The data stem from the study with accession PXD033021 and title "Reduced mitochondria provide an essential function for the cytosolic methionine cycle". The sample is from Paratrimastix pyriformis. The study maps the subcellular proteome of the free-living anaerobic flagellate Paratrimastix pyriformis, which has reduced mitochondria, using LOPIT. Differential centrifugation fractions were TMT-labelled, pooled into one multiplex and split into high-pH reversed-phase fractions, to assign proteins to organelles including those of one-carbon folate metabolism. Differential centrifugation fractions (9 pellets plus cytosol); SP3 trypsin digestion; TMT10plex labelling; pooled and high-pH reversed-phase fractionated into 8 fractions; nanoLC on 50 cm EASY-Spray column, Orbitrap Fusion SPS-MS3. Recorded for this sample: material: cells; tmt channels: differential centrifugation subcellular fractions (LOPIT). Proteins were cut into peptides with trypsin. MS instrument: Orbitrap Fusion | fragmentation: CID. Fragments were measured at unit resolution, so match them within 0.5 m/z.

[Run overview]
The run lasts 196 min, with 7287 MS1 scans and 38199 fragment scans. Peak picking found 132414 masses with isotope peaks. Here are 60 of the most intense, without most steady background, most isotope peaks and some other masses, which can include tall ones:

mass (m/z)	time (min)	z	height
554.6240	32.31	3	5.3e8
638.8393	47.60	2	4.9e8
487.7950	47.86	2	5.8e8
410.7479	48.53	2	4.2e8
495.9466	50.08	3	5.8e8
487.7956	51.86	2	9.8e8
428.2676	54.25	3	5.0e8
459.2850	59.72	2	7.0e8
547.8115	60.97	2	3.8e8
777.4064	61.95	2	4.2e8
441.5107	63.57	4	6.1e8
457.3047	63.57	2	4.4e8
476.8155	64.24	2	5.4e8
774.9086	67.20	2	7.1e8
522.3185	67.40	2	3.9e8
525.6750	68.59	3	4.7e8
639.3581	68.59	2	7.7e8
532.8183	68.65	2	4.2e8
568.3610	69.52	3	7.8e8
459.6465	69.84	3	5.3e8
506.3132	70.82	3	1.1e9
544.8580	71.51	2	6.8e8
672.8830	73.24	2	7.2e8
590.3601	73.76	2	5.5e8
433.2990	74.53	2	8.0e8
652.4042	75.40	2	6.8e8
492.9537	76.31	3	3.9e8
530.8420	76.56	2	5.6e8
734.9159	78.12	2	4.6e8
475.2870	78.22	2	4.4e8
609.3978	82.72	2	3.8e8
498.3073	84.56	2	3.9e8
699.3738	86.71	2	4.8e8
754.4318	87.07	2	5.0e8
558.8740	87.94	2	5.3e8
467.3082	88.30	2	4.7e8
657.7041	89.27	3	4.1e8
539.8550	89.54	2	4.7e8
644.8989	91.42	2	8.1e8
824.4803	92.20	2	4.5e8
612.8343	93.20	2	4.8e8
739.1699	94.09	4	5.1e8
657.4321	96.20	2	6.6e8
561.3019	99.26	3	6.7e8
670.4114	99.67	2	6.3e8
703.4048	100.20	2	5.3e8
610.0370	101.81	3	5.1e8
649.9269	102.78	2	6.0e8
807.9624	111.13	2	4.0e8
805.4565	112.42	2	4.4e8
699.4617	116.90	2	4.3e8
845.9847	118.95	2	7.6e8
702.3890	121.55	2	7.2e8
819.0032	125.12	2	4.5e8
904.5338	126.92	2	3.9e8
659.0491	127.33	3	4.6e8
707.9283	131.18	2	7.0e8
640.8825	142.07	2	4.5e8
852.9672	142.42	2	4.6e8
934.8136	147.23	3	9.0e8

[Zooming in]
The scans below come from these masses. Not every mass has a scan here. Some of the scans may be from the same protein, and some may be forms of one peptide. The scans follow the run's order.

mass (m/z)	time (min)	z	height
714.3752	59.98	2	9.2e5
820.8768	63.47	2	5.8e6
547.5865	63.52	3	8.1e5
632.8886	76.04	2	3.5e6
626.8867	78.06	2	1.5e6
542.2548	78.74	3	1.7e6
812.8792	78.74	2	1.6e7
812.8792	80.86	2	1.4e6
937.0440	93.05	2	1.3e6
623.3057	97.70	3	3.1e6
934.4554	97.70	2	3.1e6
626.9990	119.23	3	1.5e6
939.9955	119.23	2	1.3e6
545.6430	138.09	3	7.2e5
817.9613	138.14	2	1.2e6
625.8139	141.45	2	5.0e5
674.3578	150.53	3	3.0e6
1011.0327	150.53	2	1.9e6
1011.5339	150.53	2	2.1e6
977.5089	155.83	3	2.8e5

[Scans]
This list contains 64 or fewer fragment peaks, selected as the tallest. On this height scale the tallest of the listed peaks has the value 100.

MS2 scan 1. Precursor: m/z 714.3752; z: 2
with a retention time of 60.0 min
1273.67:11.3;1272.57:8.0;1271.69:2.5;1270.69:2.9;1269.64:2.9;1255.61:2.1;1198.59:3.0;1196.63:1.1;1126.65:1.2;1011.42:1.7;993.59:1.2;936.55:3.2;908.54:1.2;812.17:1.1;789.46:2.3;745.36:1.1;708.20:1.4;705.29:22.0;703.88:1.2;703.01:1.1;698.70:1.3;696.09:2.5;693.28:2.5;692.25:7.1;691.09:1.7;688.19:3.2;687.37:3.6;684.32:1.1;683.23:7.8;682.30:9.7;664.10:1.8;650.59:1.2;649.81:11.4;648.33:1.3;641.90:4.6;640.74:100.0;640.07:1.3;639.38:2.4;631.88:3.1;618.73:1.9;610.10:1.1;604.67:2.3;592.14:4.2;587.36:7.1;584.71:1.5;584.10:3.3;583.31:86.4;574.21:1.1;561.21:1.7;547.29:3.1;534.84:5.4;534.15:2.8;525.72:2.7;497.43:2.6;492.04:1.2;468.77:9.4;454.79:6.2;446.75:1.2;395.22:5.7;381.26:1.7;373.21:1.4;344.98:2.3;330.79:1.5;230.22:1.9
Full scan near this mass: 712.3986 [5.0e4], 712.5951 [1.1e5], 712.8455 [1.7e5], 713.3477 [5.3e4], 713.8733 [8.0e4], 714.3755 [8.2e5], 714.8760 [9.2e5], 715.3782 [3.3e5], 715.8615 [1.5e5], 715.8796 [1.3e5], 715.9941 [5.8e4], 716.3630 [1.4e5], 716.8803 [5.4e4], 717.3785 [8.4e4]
Identified fragments:
587.36 → b_1 +[+229.1629]-K[+229.1629]
789.46 → b_3 +TT
936.55 → b_4 +F
468.77 → b_4 2+
583.31 → b_7 2+ +GGD
640.74 → b_8 2+ +D
705.29 → precursor-H2O 2+
Putative peptide: [+229.1629]-K[+229.1629]TTFGGDDE
Confidence in the match: strong, 95%
Runners-up: none

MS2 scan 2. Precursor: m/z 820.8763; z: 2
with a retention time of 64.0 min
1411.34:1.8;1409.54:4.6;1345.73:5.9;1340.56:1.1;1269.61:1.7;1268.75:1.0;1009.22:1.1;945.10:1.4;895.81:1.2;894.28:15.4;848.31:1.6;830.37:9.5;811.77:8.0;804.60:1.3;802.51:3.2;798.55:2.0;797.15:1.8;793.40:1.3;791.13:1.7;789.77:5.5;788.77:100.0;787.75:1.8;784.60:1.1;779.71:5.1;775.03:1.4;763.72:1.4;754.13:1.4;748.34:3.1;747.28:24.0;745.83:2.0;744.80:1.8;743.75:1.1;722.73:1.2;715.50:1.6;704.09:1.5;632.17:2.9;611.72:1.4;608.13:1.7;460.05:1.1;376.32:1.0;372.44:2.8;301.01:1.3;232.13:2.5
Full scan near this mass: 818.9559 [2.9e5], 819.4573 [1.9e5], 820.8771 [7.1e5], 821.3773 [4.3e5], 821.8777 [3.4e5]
Identified fragments:
232.13 → y_2 +GR
747.28 → y_7
372.44 → b_2 +[+229.1629]-AA
632.17 → b_4 +ME
894.28 → b_6 +M[+15.9949]N[+0.9840]
1409.54 → b_11
811.77 → precursor-H2O 2+
748.34 → y_7 M+1
Putative peptide: [+229.1629]-AAMEM[+15.9949]N[+0.9840]GTEIDGR
Confidence in the match: strong, 95%
Runners-up: none

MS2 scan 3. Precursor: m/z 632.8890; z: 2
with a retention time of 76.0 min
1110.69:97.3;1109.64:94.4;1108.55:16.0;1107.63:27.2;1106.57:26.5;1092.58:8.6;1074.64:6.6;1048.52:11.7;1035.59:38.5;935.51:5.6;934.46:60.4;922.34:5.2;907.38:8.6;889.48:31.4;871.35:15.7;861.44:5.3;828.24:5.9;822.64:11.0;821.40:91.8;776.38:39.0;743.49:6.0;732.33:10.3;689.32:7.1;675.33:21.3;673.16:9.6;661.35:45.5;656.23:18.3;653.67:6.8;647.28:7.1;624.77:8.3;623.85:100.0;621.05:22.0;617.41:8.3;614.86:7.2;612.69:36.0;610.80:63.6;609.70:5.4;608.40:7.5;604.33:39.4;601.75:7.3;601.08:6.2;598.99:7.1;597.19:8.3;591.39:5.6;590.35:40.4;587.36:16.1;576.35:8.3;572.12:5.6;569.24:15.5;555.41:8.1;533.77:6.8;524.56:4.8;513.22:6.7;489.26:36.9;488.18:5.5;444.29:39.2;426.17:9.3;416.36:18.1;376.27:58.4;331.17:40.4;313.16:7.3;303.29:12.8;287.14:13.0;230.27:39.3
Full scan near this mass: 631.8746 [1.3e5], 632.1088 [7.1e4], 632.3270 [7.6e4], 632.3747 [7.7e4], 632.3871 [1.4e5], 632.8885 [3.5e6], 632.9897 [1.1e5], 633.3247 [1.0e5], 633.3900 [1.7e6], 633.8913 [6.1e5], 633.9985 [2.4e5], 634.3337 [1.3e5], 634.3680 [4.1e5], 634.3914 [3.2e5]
Identified fragments:
376.27 → y_1 +K[+229.1629]
489.26 → y_2 +L
590.35 → y_3 +T
661.35 → y_4 +A
821.40 → y_5 +C[+57.0215]
934.46 → y_6 +I
331.17 → b_1 +[+229.1629]-T
444.29 → b_2 +I
604.33 → b_3 +C[+57.0215]
675.33 → b_4 +A
776.38 → b_5 +T
889.48 → b_6 +L
426.17 → b_2-H2O
303.29 → a_1
416.36 → a_2
576.35 → a_3
647.28 → a_4
861.44 → a_6
623.85 → precursor-H2O 2+
591.39 → y_3 M+1
935.51 → y_6 M+1
Putative peptide: [+229.1629]-TIC[+57.0215]ATLK[+229.1629]
Confidence in the match: very strong, 99%
Runners-up: none

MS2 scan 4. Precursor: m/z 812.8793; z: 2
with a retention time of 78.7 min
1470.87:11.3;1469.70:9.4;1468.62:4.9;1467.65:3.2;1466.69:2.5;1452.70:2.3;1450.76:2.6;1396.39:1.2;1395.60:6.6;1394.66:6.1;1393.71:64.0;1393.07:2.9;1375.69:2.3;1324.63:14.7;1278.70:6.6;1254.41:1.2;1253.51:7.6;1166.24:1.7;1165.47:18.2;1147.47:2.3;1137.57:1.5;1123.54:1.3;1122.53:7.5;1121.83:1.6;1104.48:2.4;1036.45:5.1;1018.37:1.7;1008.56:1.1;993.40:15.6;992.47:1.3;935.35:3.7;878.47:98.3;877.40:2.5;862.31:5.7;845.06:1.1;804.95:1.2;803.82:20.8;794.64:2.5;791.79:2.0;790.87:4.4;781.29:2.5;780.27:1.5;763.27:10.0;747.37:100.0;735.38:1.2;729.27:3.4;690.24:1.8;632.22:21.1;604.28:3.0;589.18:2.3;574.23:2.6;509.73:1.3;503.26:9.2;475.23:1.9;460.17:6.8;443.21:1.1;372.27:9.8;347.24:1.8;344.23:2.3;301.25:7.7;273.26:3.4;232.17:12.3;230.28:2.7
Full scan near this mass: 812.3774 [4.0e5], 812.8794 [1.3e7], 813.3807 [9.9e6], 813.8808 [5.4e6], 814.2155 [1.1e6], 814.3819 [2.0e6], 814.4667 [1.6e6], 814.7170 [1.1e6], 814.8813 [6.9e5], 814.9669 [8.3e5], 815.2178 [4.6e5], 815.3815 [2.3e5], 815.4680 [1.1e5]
Compared with scan 2, the neutral mass is about 15.99 Da lighter. Shared peaks include that scan's b_2, b_4, y_2 and y_7. Moved by the same mass: that scan's b_6 to 878.47, b_11 to 1393.71.
Identified fragments:
232.17 → y_2 +GR
347.24 → y_3 +D
460.17 → y_4 +I
589.18 → y_5 +E
747.37 → y_7 +GT
862.31 → y_8 +N[+0.9840]
993.40 → y_9 +M
1122.53 → y_10 +E
1253.51 → y_11 +M
1324.63 → y_12 +A
301.25 → b_1 +[+229.1629]-A
372.27 → b_2 +A
503.26 → b_3 +M
632.22 → b_4 +E
763.27 → b_5 +M
878.47 → b_6 +N[+0.9840]
935.35 → b_7 +G
1036.45 → b_8 +T
1165.47 → b_9 +E
1278.70 → b_10 +I
1393.71 → b_11 +D
1450.76 → b_12 +G
729.27 → y_7-H2O
1104.48 → y_10-H2O
1147.47 → b_9-H2O
1375.69 → b_11-H2O
273.26 → a_1
344.23 → a_2
604.28 → a_4
803.82 → precursor-H2O 2+
1123.54 → y_10 M+1
1254.41 → y_11 M+1
1394.66 → b_11 M+1
Putative peptide: [+229.1629]-AAMEMN[+0.9840]GTEIDGR
Confidence in the match: very strong, 99%
Runners-up: none

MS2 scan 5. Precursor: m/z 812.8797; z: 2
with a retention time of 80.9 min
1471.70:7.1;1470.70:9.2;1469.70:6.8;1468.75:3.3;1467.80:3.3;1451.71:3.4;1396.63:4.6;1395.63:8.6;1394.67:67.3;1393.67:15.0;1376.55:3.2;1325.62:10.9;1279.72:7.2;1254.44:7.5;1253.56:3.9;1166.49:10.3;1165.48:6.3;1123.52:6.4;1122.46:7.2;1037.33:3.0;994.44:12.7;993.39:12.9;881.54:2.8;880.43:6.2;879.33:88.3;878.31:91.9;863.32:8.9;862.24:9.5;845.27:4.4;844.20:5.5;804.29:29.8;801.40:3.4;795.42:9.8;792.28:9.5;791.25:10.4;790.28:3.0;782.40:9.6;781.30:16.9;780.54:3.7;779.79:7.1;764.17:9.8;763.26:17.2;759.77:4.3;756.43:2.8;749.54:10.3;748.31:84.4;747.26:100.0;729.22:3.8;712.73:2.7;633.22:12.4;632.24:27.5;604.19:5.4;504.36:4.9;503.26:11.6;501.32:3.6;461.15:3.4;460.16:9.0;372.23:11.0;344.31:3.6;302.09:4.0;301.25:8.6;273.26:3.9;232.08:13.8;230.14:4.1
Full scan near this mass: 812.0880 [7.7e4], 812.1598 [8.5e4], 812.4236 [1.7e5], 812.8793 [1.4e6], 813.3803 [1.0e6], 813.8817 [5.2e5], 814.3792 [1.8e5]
The same precursor as scan 4, but 2 min later. Recurring here: that scan's b_11, y_2, y_4, y_7, y_8, y_9, y_10 and y_11.
Identified fragments:
232.08 → y_2 +GR
460.16 → y_4 +ID
747.26 → y_7 +GTE
862.24 → y_8 +N[+0.9840]
993.39 → y_9 +M
1122.46 → y_10 +E
1253.56 → y_11 +M
301.25 → b_1 +[+229.1629]-A
372.23 → b_2 +A
503.26 → b_3 +M
632.24 → b_4 +E
763.26 → b_5 +M
878.31 → b_6 +N[+0.9840]
1165.48 → b_9 +GTE
1393.67 → b_11 +ID
729.22 → y_7-H2O
1376.55 → b_11-NH3
273.26 → a_1
344.31 → a_2
604.19 → a_4
461.15 → y_4 M+1
504.36 → b_3 M+1
633.22 → b_4 M+1
764.17 → b_5 M+1
1123.52 → y_10 M+1
Putative peptide: [+229.1629]-AAMEMN[+0.9840]GTEIDGR
Confidence in the match: very strong, 99%
Runners-up: none

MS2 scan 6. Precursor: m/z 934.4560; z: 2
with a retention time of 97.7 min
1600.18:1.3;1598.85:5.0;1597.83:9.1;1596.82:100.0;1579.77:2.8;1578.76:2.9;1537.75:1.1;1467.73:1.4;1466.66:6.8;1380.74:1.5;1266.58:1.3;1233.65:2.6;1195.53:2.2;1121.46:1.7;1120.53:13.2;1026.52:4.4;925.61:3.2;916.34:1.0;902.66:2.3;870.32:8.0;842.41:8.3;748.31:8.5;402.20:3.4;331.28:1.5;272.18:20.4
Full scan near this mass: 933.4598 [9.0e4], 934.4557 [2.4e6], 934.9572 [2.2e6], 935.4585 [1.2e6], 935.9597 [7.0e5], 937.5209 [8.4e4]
Identified fragments:
272.18 → y_2 +PR
748.31 → y_6
1026.52 → y_8 +YD
1466.66 → y_13
1537.75 → y_14 +A
331.28 → b_1 +[+229.1629]-T
402.20 → b_2 +A
842.41 → b_7
1120.53 → b_9 +YD
1233.65 → b_10 +I
1380.74 → b_11 +F
1596.82 → b_13 +TD
1578.76 → b_13-H2O
925.61 → precursor-H2O 2+
1121.46 → b_9 M+1
1467.73 → y_13 M+1
1597.83 → b_13 M+1
Putative peptide: [+229.1629]-TAPGGNDYDIFTDPR
Confidence in the match: very strong, 99%
Runners-up: none

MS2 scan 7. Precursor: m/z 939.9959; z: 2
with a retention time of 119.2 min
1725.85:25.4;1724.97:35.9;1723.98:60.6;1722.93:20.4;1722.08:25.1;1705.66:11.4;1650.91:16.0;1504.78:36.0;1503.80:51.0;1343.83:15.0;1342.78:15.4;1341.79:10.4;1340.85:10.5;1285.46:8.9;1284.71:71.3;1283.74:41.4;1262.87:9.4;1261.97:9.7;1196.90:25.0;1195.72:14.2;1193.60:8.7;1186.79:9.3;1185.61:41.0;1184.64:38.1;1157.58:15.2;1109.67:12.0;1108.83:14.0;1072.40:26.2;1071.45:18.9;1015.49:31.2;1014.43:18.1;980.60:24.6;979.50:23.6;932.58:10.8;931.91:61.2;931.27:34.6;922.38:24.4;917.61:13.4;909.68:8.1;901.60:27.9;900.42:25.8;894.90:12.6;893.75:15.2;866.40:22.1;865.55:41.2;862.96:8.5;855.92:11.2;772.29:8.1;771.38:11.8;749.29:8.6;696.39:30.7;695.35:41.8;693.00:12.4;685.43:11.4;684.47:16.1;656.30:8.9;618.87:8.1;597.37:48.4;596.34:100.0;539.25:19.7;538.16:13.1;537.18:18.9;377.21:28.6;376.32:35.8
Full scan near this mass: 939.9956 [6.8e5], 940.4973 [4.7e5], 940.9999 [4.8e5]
Identified fragments:
376.32 → y_1 +K[+229.1629]
539.25 → y_2 +Y
596.34 → y_3 +G
695.35 → y_4 +V
865.55 → y_6 +GL
979.50 → y_7 +N
1195.72 → y_9 +SE
1342.78 → y_10 +F
377.21 → b_1 +[+229.1629]-F
537.18 → b_2 +C[+57.0215]
684.47 → b_3 +F
771.38 → b_4 +S
900.42 → b_5 +E
1014.43 → b_6 +N
1071.45 → b_7 +G
1184.64 → b_8 +L
1283.74 → b_9 +V
1503.80 → b_11 +GY
656.30 → a_3
931.27 → precursor-H2O 2+
931.91 → precursor-NH3 2+
597.37 → y_3 M+1
866.40 → y_6 M+1
1343.83 → y_10 M+1
1504.78 → b_11 M+1
Putative peptide: [+229.1629]-FC[+57.0215]FSENGLVGYK[+229.1629]
Confidence in the match: very strong, 99%
Runners-up: none

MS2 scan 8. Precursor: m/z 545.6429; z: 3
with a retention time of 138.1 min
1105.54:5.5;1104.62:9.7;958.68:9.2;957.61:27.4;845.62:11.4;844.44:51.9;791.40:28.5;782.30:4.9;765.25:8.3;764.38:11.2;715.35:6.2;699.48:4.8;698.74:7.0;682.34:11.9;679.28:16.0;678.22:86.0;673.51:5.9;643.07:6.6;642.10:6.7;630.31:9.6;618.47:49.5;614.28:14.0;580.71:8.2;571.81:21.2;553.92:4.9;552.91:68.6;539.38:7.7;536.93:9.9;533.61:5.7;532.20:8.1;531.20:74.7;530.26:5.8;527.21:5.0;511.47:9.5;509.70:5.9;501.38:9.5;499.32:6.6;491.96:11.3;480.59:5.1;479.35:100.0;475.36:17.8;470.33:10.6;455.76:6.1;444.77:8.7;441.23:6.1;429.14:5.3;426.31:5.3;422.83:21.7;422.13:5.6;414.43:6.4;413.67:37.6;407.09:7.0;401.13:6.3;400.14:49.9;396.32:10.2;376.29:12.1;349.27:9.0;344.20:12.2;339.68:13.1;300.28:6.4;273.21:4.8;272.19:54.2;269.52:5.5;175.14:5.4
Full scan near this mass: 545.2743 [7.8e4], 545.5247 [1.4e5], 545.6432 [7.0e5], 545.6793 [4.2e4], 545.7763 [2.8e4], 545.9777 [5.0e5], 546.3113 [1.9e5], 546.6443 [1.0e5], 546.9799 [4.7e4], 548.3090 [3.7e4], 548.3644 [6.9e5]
Identified fragments:
175.14 → y_1 +R
272.19 → y_2 +P
400.14 → y_3 +Q
531.20 → y_4 +M
678.22 → y_5 +F
339.68 → y_5 2+
791.40 → y_6 +L
396.32 → y_6 2+
511.47 → y_8 2+ +TE
614.28 → b_4
715.35 → b_5 +T
844.44 → b_6 +E
422.83 → b_6 2+
957.61 → b_7 +L
479.35 → b_7 2+
1104.62 → b_8 +F
552.91 → b_8 2+
618.47 → b_9 2+ +M
682.34 → b_10 2+ +Q
413.67 → b_6-H2O 2+
470.33 → b_7-H2O 2+
673.51 → b_10-H2O 2+
401.13 → y_3 M+1
532.20 → y_4 M+1
679.28 → y_5 M+1
845.62 → b_6 M+1
958.68 → b_7 M+1
1105.54 → b_8 M+1
Putative peptide: [+229.1629]-LSLATELFMQPR
Confidence in the match: very strong, 99%
Runners-up: none

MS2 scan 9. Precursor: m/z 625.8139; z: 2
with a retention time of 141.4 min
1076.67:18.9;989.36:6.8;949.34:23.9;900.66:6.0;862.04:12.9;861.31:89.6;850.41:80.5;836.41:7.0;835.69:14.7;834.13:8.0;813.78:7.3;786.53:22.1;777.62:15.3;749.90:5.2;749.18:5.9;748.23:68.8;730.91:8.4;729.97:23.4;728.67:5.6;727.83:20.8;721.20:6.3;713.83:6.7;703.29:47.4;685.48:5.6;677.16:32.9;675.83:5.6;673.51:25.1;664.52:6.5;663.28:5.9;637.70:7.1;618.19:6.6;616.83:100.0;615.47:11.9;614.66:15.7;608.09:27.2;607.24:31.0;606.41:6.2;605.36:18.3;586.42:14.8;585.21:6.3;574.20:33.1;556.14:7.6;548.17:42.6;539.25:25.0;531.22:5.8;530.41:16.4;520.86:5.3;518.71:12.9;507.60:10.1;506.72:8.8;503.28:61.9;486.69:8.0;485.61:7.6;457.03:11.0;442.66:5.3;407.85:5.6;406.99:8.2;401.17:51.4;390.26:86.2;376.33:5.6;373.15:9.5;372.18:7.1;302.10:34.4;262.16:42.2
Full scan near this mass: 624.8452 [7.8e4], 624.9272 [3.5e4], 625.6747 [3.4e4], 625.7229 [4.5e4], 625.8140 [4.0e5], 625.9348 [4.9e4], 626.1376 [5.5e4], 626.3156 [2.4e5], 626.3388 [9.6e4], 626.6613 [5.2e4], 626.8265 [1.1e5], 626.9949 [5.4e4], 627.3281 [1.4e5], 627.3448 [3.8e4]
Identified fragments:
262.16 → y_2 +SR
390.26 → y_3 +Q
503.28 → y_4 +I
574.20 → y_5 +A
703.29 → y_6 +E
850.41 → y_7 +F
949.34 → y_8 +V
539.25 → y_9 2+ +Q
302.10 → b_2 +[+42.0106]-MQ
401.17 → b_3 +V
548.17 → b_4 +F
677.16 → b_5 +E
748.23 → b_6 +A
861.31 → b_7 +I
989.36 → b_8 +Q
1076.67 → b_9 +S
372.18 → y_3-H2O
556.14 → y_5-H2O
373.15 → a_3 or y_3-NH3
530.41 → y_9-H2O 2+ or b_4-H2O
616.83 → precursor-H2O 2+
749.18 → b_6 M+1
Putative peptide: [+42.0106]-MQVFEAIQSR
Confidence in the match: very strong, 99%
Runners-up: none

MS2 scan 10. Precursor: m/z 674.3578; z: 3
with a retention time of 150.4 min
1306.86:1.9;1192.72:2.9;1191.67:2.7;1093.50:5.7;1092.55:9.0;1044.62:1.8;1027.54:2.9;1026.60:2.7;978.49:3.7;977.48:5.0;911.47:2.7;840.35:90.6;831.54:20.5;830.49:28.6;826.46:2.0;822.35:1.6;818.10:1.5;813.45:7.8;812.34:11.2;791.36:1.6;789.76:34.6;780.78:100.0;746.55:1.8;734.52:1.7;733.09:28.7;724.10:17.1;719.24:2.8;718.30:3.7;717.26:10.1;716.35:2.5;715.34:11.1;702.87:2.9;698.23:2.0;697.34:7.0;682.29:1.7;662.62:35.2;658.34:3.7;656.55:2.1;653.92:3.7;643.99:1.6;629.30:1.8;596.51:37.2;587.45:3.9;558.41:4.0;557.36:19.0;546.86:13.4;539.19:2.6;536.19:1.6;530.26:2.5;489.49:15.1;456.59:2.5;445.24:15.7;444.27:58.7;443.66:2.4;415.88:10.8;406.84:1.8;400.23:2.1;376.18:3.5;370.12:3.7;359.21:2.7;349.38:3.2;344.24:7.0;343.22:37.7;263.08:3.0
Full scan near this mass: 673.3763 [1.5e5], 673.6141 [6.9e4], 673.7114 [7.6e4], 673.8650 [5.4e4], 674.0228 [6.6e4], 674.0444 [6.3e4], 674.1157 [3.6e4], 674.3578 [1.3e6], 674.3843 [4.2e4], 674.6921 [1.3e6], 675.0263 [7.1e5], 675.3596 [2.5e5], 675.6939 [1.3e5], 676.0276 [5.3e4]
Identified fragments:
343.22 → y_3 +PAR
658.34 → y_6 +TLT
715.34 → y_7 +G
415.88 → y_8 2+ +D
1044.62 → y_10 +DV
717.26 → b_4
977.48 → b_6 +LF
489.49 → b_6 2+
1092.55 → b_7 +D
546.86 → b_7 2+
653.92 → b_9 2+ +VD
840.35 → b_13 2+
697.34 → y_7-H2O
911.47 → y_9-H2O
1026.60 → y_10-H2O
1027.54 → y_10-NH3
444.27 → y_4 or b_2
557.36 → y_5 or b_3
596.51 → b_8 2+ or y_11 2+
724.10 → b_11-H2O 2+ or y_13-H2O 2+
733.09 → y_13 2+ or b_11 2+
789.76 → y_14 2+ or b_12 2+
812.34 → y_8-H2O or b_5-H2O
830.49 → b_5 or y_8
698.23 → y_7-H2O M+1
716.35 → y_7 M+1
718.30 → b_4 M+1
978.49 → b_6 M+1
1093.50 → b_7 M+1
Putative peptide: [+229.1629]-DVLC[+57.0215]LFDVDGTLTPAR
Confidence in the match: very strong, 99%
Runners-up: none

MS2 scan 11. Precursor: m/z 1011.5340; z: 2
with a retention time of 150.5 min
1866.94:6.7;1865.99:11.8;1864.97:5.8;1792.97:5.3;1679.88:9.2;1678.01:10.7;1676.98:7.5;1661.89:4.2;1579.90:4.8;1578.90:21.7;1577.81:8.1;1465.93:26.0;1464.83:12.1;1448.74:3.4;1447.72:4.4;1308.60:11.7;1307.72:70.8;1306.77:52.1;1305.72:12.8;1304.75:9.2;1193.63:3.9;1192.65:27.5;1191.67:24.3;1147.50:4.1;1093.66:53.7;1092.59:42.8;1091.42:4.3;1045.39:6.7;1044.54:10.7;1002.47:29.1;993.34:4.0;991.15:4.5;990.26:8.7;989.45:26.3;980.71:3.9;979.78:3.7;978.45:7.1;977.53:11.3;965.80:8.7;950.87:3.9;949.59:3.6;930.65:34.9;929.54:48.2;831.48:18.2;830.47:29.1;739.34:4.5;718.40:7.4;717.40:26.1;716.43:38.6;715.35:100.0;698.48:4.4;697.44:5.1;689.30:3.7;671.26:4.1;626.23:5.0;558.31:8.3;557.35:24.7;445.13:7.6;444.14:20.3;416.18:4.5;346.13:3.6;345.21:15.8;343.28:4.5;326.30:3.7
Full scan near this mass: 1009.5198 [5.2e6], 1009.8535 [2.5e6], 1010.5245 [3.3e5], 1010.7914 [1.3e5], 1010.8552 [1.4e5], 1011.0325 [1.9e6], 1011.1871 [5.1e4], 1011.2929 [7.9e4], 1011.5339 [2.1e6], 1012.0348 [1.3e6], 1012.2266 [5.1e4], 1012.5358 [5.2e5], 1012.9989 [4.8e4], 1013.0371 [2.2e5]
Identified fragments:
343.28 → y_3 +PAR
715.35 → y_7
929.54 → y_9 +VD
1044.54 → y_10 +D
1304.75 → y_12 +LF
1676.98 → y_15 +VLC[+57.0215]
345.21 → b_1 +[+229.1629]-D
717.40 → b_4 +VLC[+57.0215]
977.53 → b_6 +LF
1092.59 → b_7 +D
1306.77 → b_9 +VD
326.30 → y_3-NH3
697.44 → y_7-H2O
1661.89 → b_13-NH3
689.30 → a_4
949.59 → a_6
444.14 → y_4 or b_2
557.35 → y_5 or b_3
830.47 → y_8 or b_5
1191.67 → b_8 or y_11
1464.83 → b_11 or y_13
1577.81 → y_14 or b_12
716.43 → y_7 M+1
718.40 → b_4 M+1
930.65 → y_9 M+1
978.45 → b_6 M+1
1045.39 → y_10 M+1
Putative peptide: [+229.1629]-DVLC[+57.0215]LFDVDGTLTPAR isolated at M+1
Confidence in the match: very strong, 99%
Runners-up: none

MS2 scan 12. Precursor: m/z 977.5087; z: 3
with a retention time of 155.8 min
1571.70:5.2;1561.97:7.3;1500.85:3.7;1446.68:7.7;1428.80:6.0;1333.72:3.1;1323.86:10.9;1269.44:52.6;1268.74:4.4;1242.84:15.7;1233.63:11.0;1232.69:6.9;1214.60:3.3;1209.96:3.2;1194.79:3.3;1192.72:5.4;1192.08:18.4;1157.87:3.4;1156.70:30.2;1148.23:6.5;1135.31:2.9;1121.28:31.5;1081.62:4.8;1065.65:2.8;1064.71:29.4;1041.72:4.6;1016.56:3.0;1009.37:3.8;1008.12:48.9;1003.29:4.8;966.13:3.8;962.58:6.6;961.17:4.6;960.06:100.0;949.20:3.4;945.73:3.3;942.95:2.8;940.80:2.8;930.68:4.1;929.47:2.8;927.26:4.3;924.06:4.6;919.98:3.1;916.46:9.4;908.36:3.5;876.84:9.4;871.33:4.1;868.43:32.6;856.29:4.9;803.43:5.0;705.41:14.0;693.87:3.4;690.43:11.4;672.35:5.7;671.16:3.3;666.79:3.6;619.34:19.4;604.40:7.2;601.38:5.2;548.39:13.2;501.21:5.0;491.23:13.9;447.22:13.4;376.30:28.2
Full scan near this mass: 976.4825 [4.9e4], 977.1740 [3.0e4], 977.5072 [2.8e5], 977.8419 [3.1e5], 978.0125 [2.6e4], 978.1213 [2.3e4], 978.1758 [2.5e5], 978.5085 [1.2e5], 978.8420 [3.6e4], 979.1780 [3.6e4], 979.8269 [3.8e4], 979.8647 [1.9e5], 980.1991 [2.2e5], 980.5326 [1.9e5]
Identified fragments:
376.30 → y_1 +K[+229.1629]
447.22 → y_2 +A
548.39 → y_3 +T
619.34 → y_4 +A
690.43 → y_5 +A
803.43 → y_6 +L
916.46 → y_7 +I
908.36 → b_6
1571.70 → b_12
1008.12 → b_16 2+
1064.71 → b_17 2+ +I
1121.28 → b_18 2+ +L
1156.70 → b_19 2+ +A
1192.08 → b_20 2+ +A
1242.84 → b_21 2+ +T
601.38 → y_4-H2O
672.35 → y_5-H2O
705.41 → b_4-NH3
1233.63 → b_21-H2O 2+
1269.44 → b_22-H2O 2+
Putative peptide: [+229.1629]-MPTYADFDC[+57.0215]GLATENVILAATAK[+229.1629]
Confidence in the match: strong, 90%
Runners-up: none

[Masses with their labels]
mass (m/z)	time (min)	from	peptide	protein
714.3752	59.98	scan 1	[+229.1629]-K[+229.1629]TTFGGDDE	RNA binding protein (A0ABQ8UYD9)
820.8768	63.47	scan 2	[+229.1629]-AAMEM[+15.9949]N[+0.9840]GTEIDGR	RNA binding protein (A0ABQ8UYD9)
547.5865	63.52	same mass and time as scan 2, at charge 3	[+229.1629]-AAMEM[+15.9949]N[+0.9840]GTEIDGR	RNA binding protein (A0ABQ8UYD9)
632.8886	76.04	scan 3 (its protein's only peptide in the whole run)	[+229.1629]-TIC[+57.0215]ATLK[+229.1629]	Uncharacterized protein (A0ABQ8UAD4) (rests on one peptide)
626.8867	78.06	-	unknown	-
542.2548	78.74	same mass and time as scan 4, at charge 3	[+229.1629]-AAMEMN[+0.9840]GTEIDGR	RNA binding protein (A0ABQ8UYD9)
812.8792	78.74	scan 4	[+229.1629]-AAMEMN[+0.9840]GTEIDGR	RNA binding protein (A0ABQ8UYD9)
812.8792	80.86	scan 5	[+229.1629]-AAMEMN[+0.9840]GTEIDGR	RNA binding protein (A0ABQ8UYD9)
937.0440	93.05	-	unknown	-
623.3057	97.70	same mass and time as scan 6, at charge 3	[+229.1629]-TAPGGNDYDIFTDPR	Phosphomannomutase (A0ABQ8UYW3)
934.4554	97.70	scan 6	[+229.1629]-TAPGGNDYDIFTDPR	Phosphomannomutase (A0ABQ8UYW3)
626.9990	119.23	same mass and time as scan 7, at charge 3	[+229.1629]-FC[+57.0215]FSENGLVGYK[+229.1629]	Phosphomannomutase (A0ABQ8UYW3)
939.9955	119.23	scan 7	[+229.1629]-FC[+57.0215]FSENGLVGYK[+229.1629]	Phosphomannomutase (A0ABQ8UYW3)
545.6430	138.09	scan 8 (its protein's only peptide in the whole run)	[+229.1629]-LSLATELFMQPR	Translocase of outer mitochondrial membrane 40 (A0ABQ8URW3) (rests on one peptide)
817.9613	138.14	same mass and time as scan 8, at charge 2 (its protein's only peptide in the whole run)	[+229.1629]-LSLATELFMQPR	Translocase of outer mitochondrial membrane 40 (A0ABQ8URW3) (rests on one peptide)
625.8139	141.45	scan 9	[+42.0106]-MQVFEAIQSR	Nitroreductase family protein (A0ABQ8UFY8)
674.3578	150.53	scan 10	[+229.1629]-DVLC[+57.0215]LFDVDGTLTPAR	Phosphomannomutase (A0ABQ8UYW3)
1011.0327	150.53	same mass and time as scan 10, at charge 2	[+229.1629]-DVLC[+57.0215]LFDVDGTLTPAR	Phosphomannomutase (A0ABQ8UYW3)
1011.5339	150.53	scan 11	[+229.1629]-DVLC[+57.0215]LFDVDGTLTPAR isolated at M+1	Phosphomannomutase (A0ABQ8UYW3)
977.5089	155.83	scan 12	[+229.1629]-MPTYADFDC[+57.0215]GLATENVILAATAK[+229.1629]	Nitroreductase family protein (A0ABQ8UFY8)

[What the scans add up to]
- Scans 1, 2, 4 and 5: 2 peptides of RNA binding protein (PAPYR_1901, A0ABQ8UYD9). These scans cover residues 250-262 and 350-358 of its 358 residues.
- Scans 6, 7, 10 and 11: 3 peptides of Phosphomannomutase (PAPYR_774, A0ABQ8UYW3). These scans cover residues 7-22, 67-78 and 208-222 of its 247 residues.
- Scans 9 and 12: 2 peptides of Nitroreductase family protein (PAPYR_7250, A0ABQ8UFY8). These scans cover residues 1-10 and 105-127 of its 186 residues.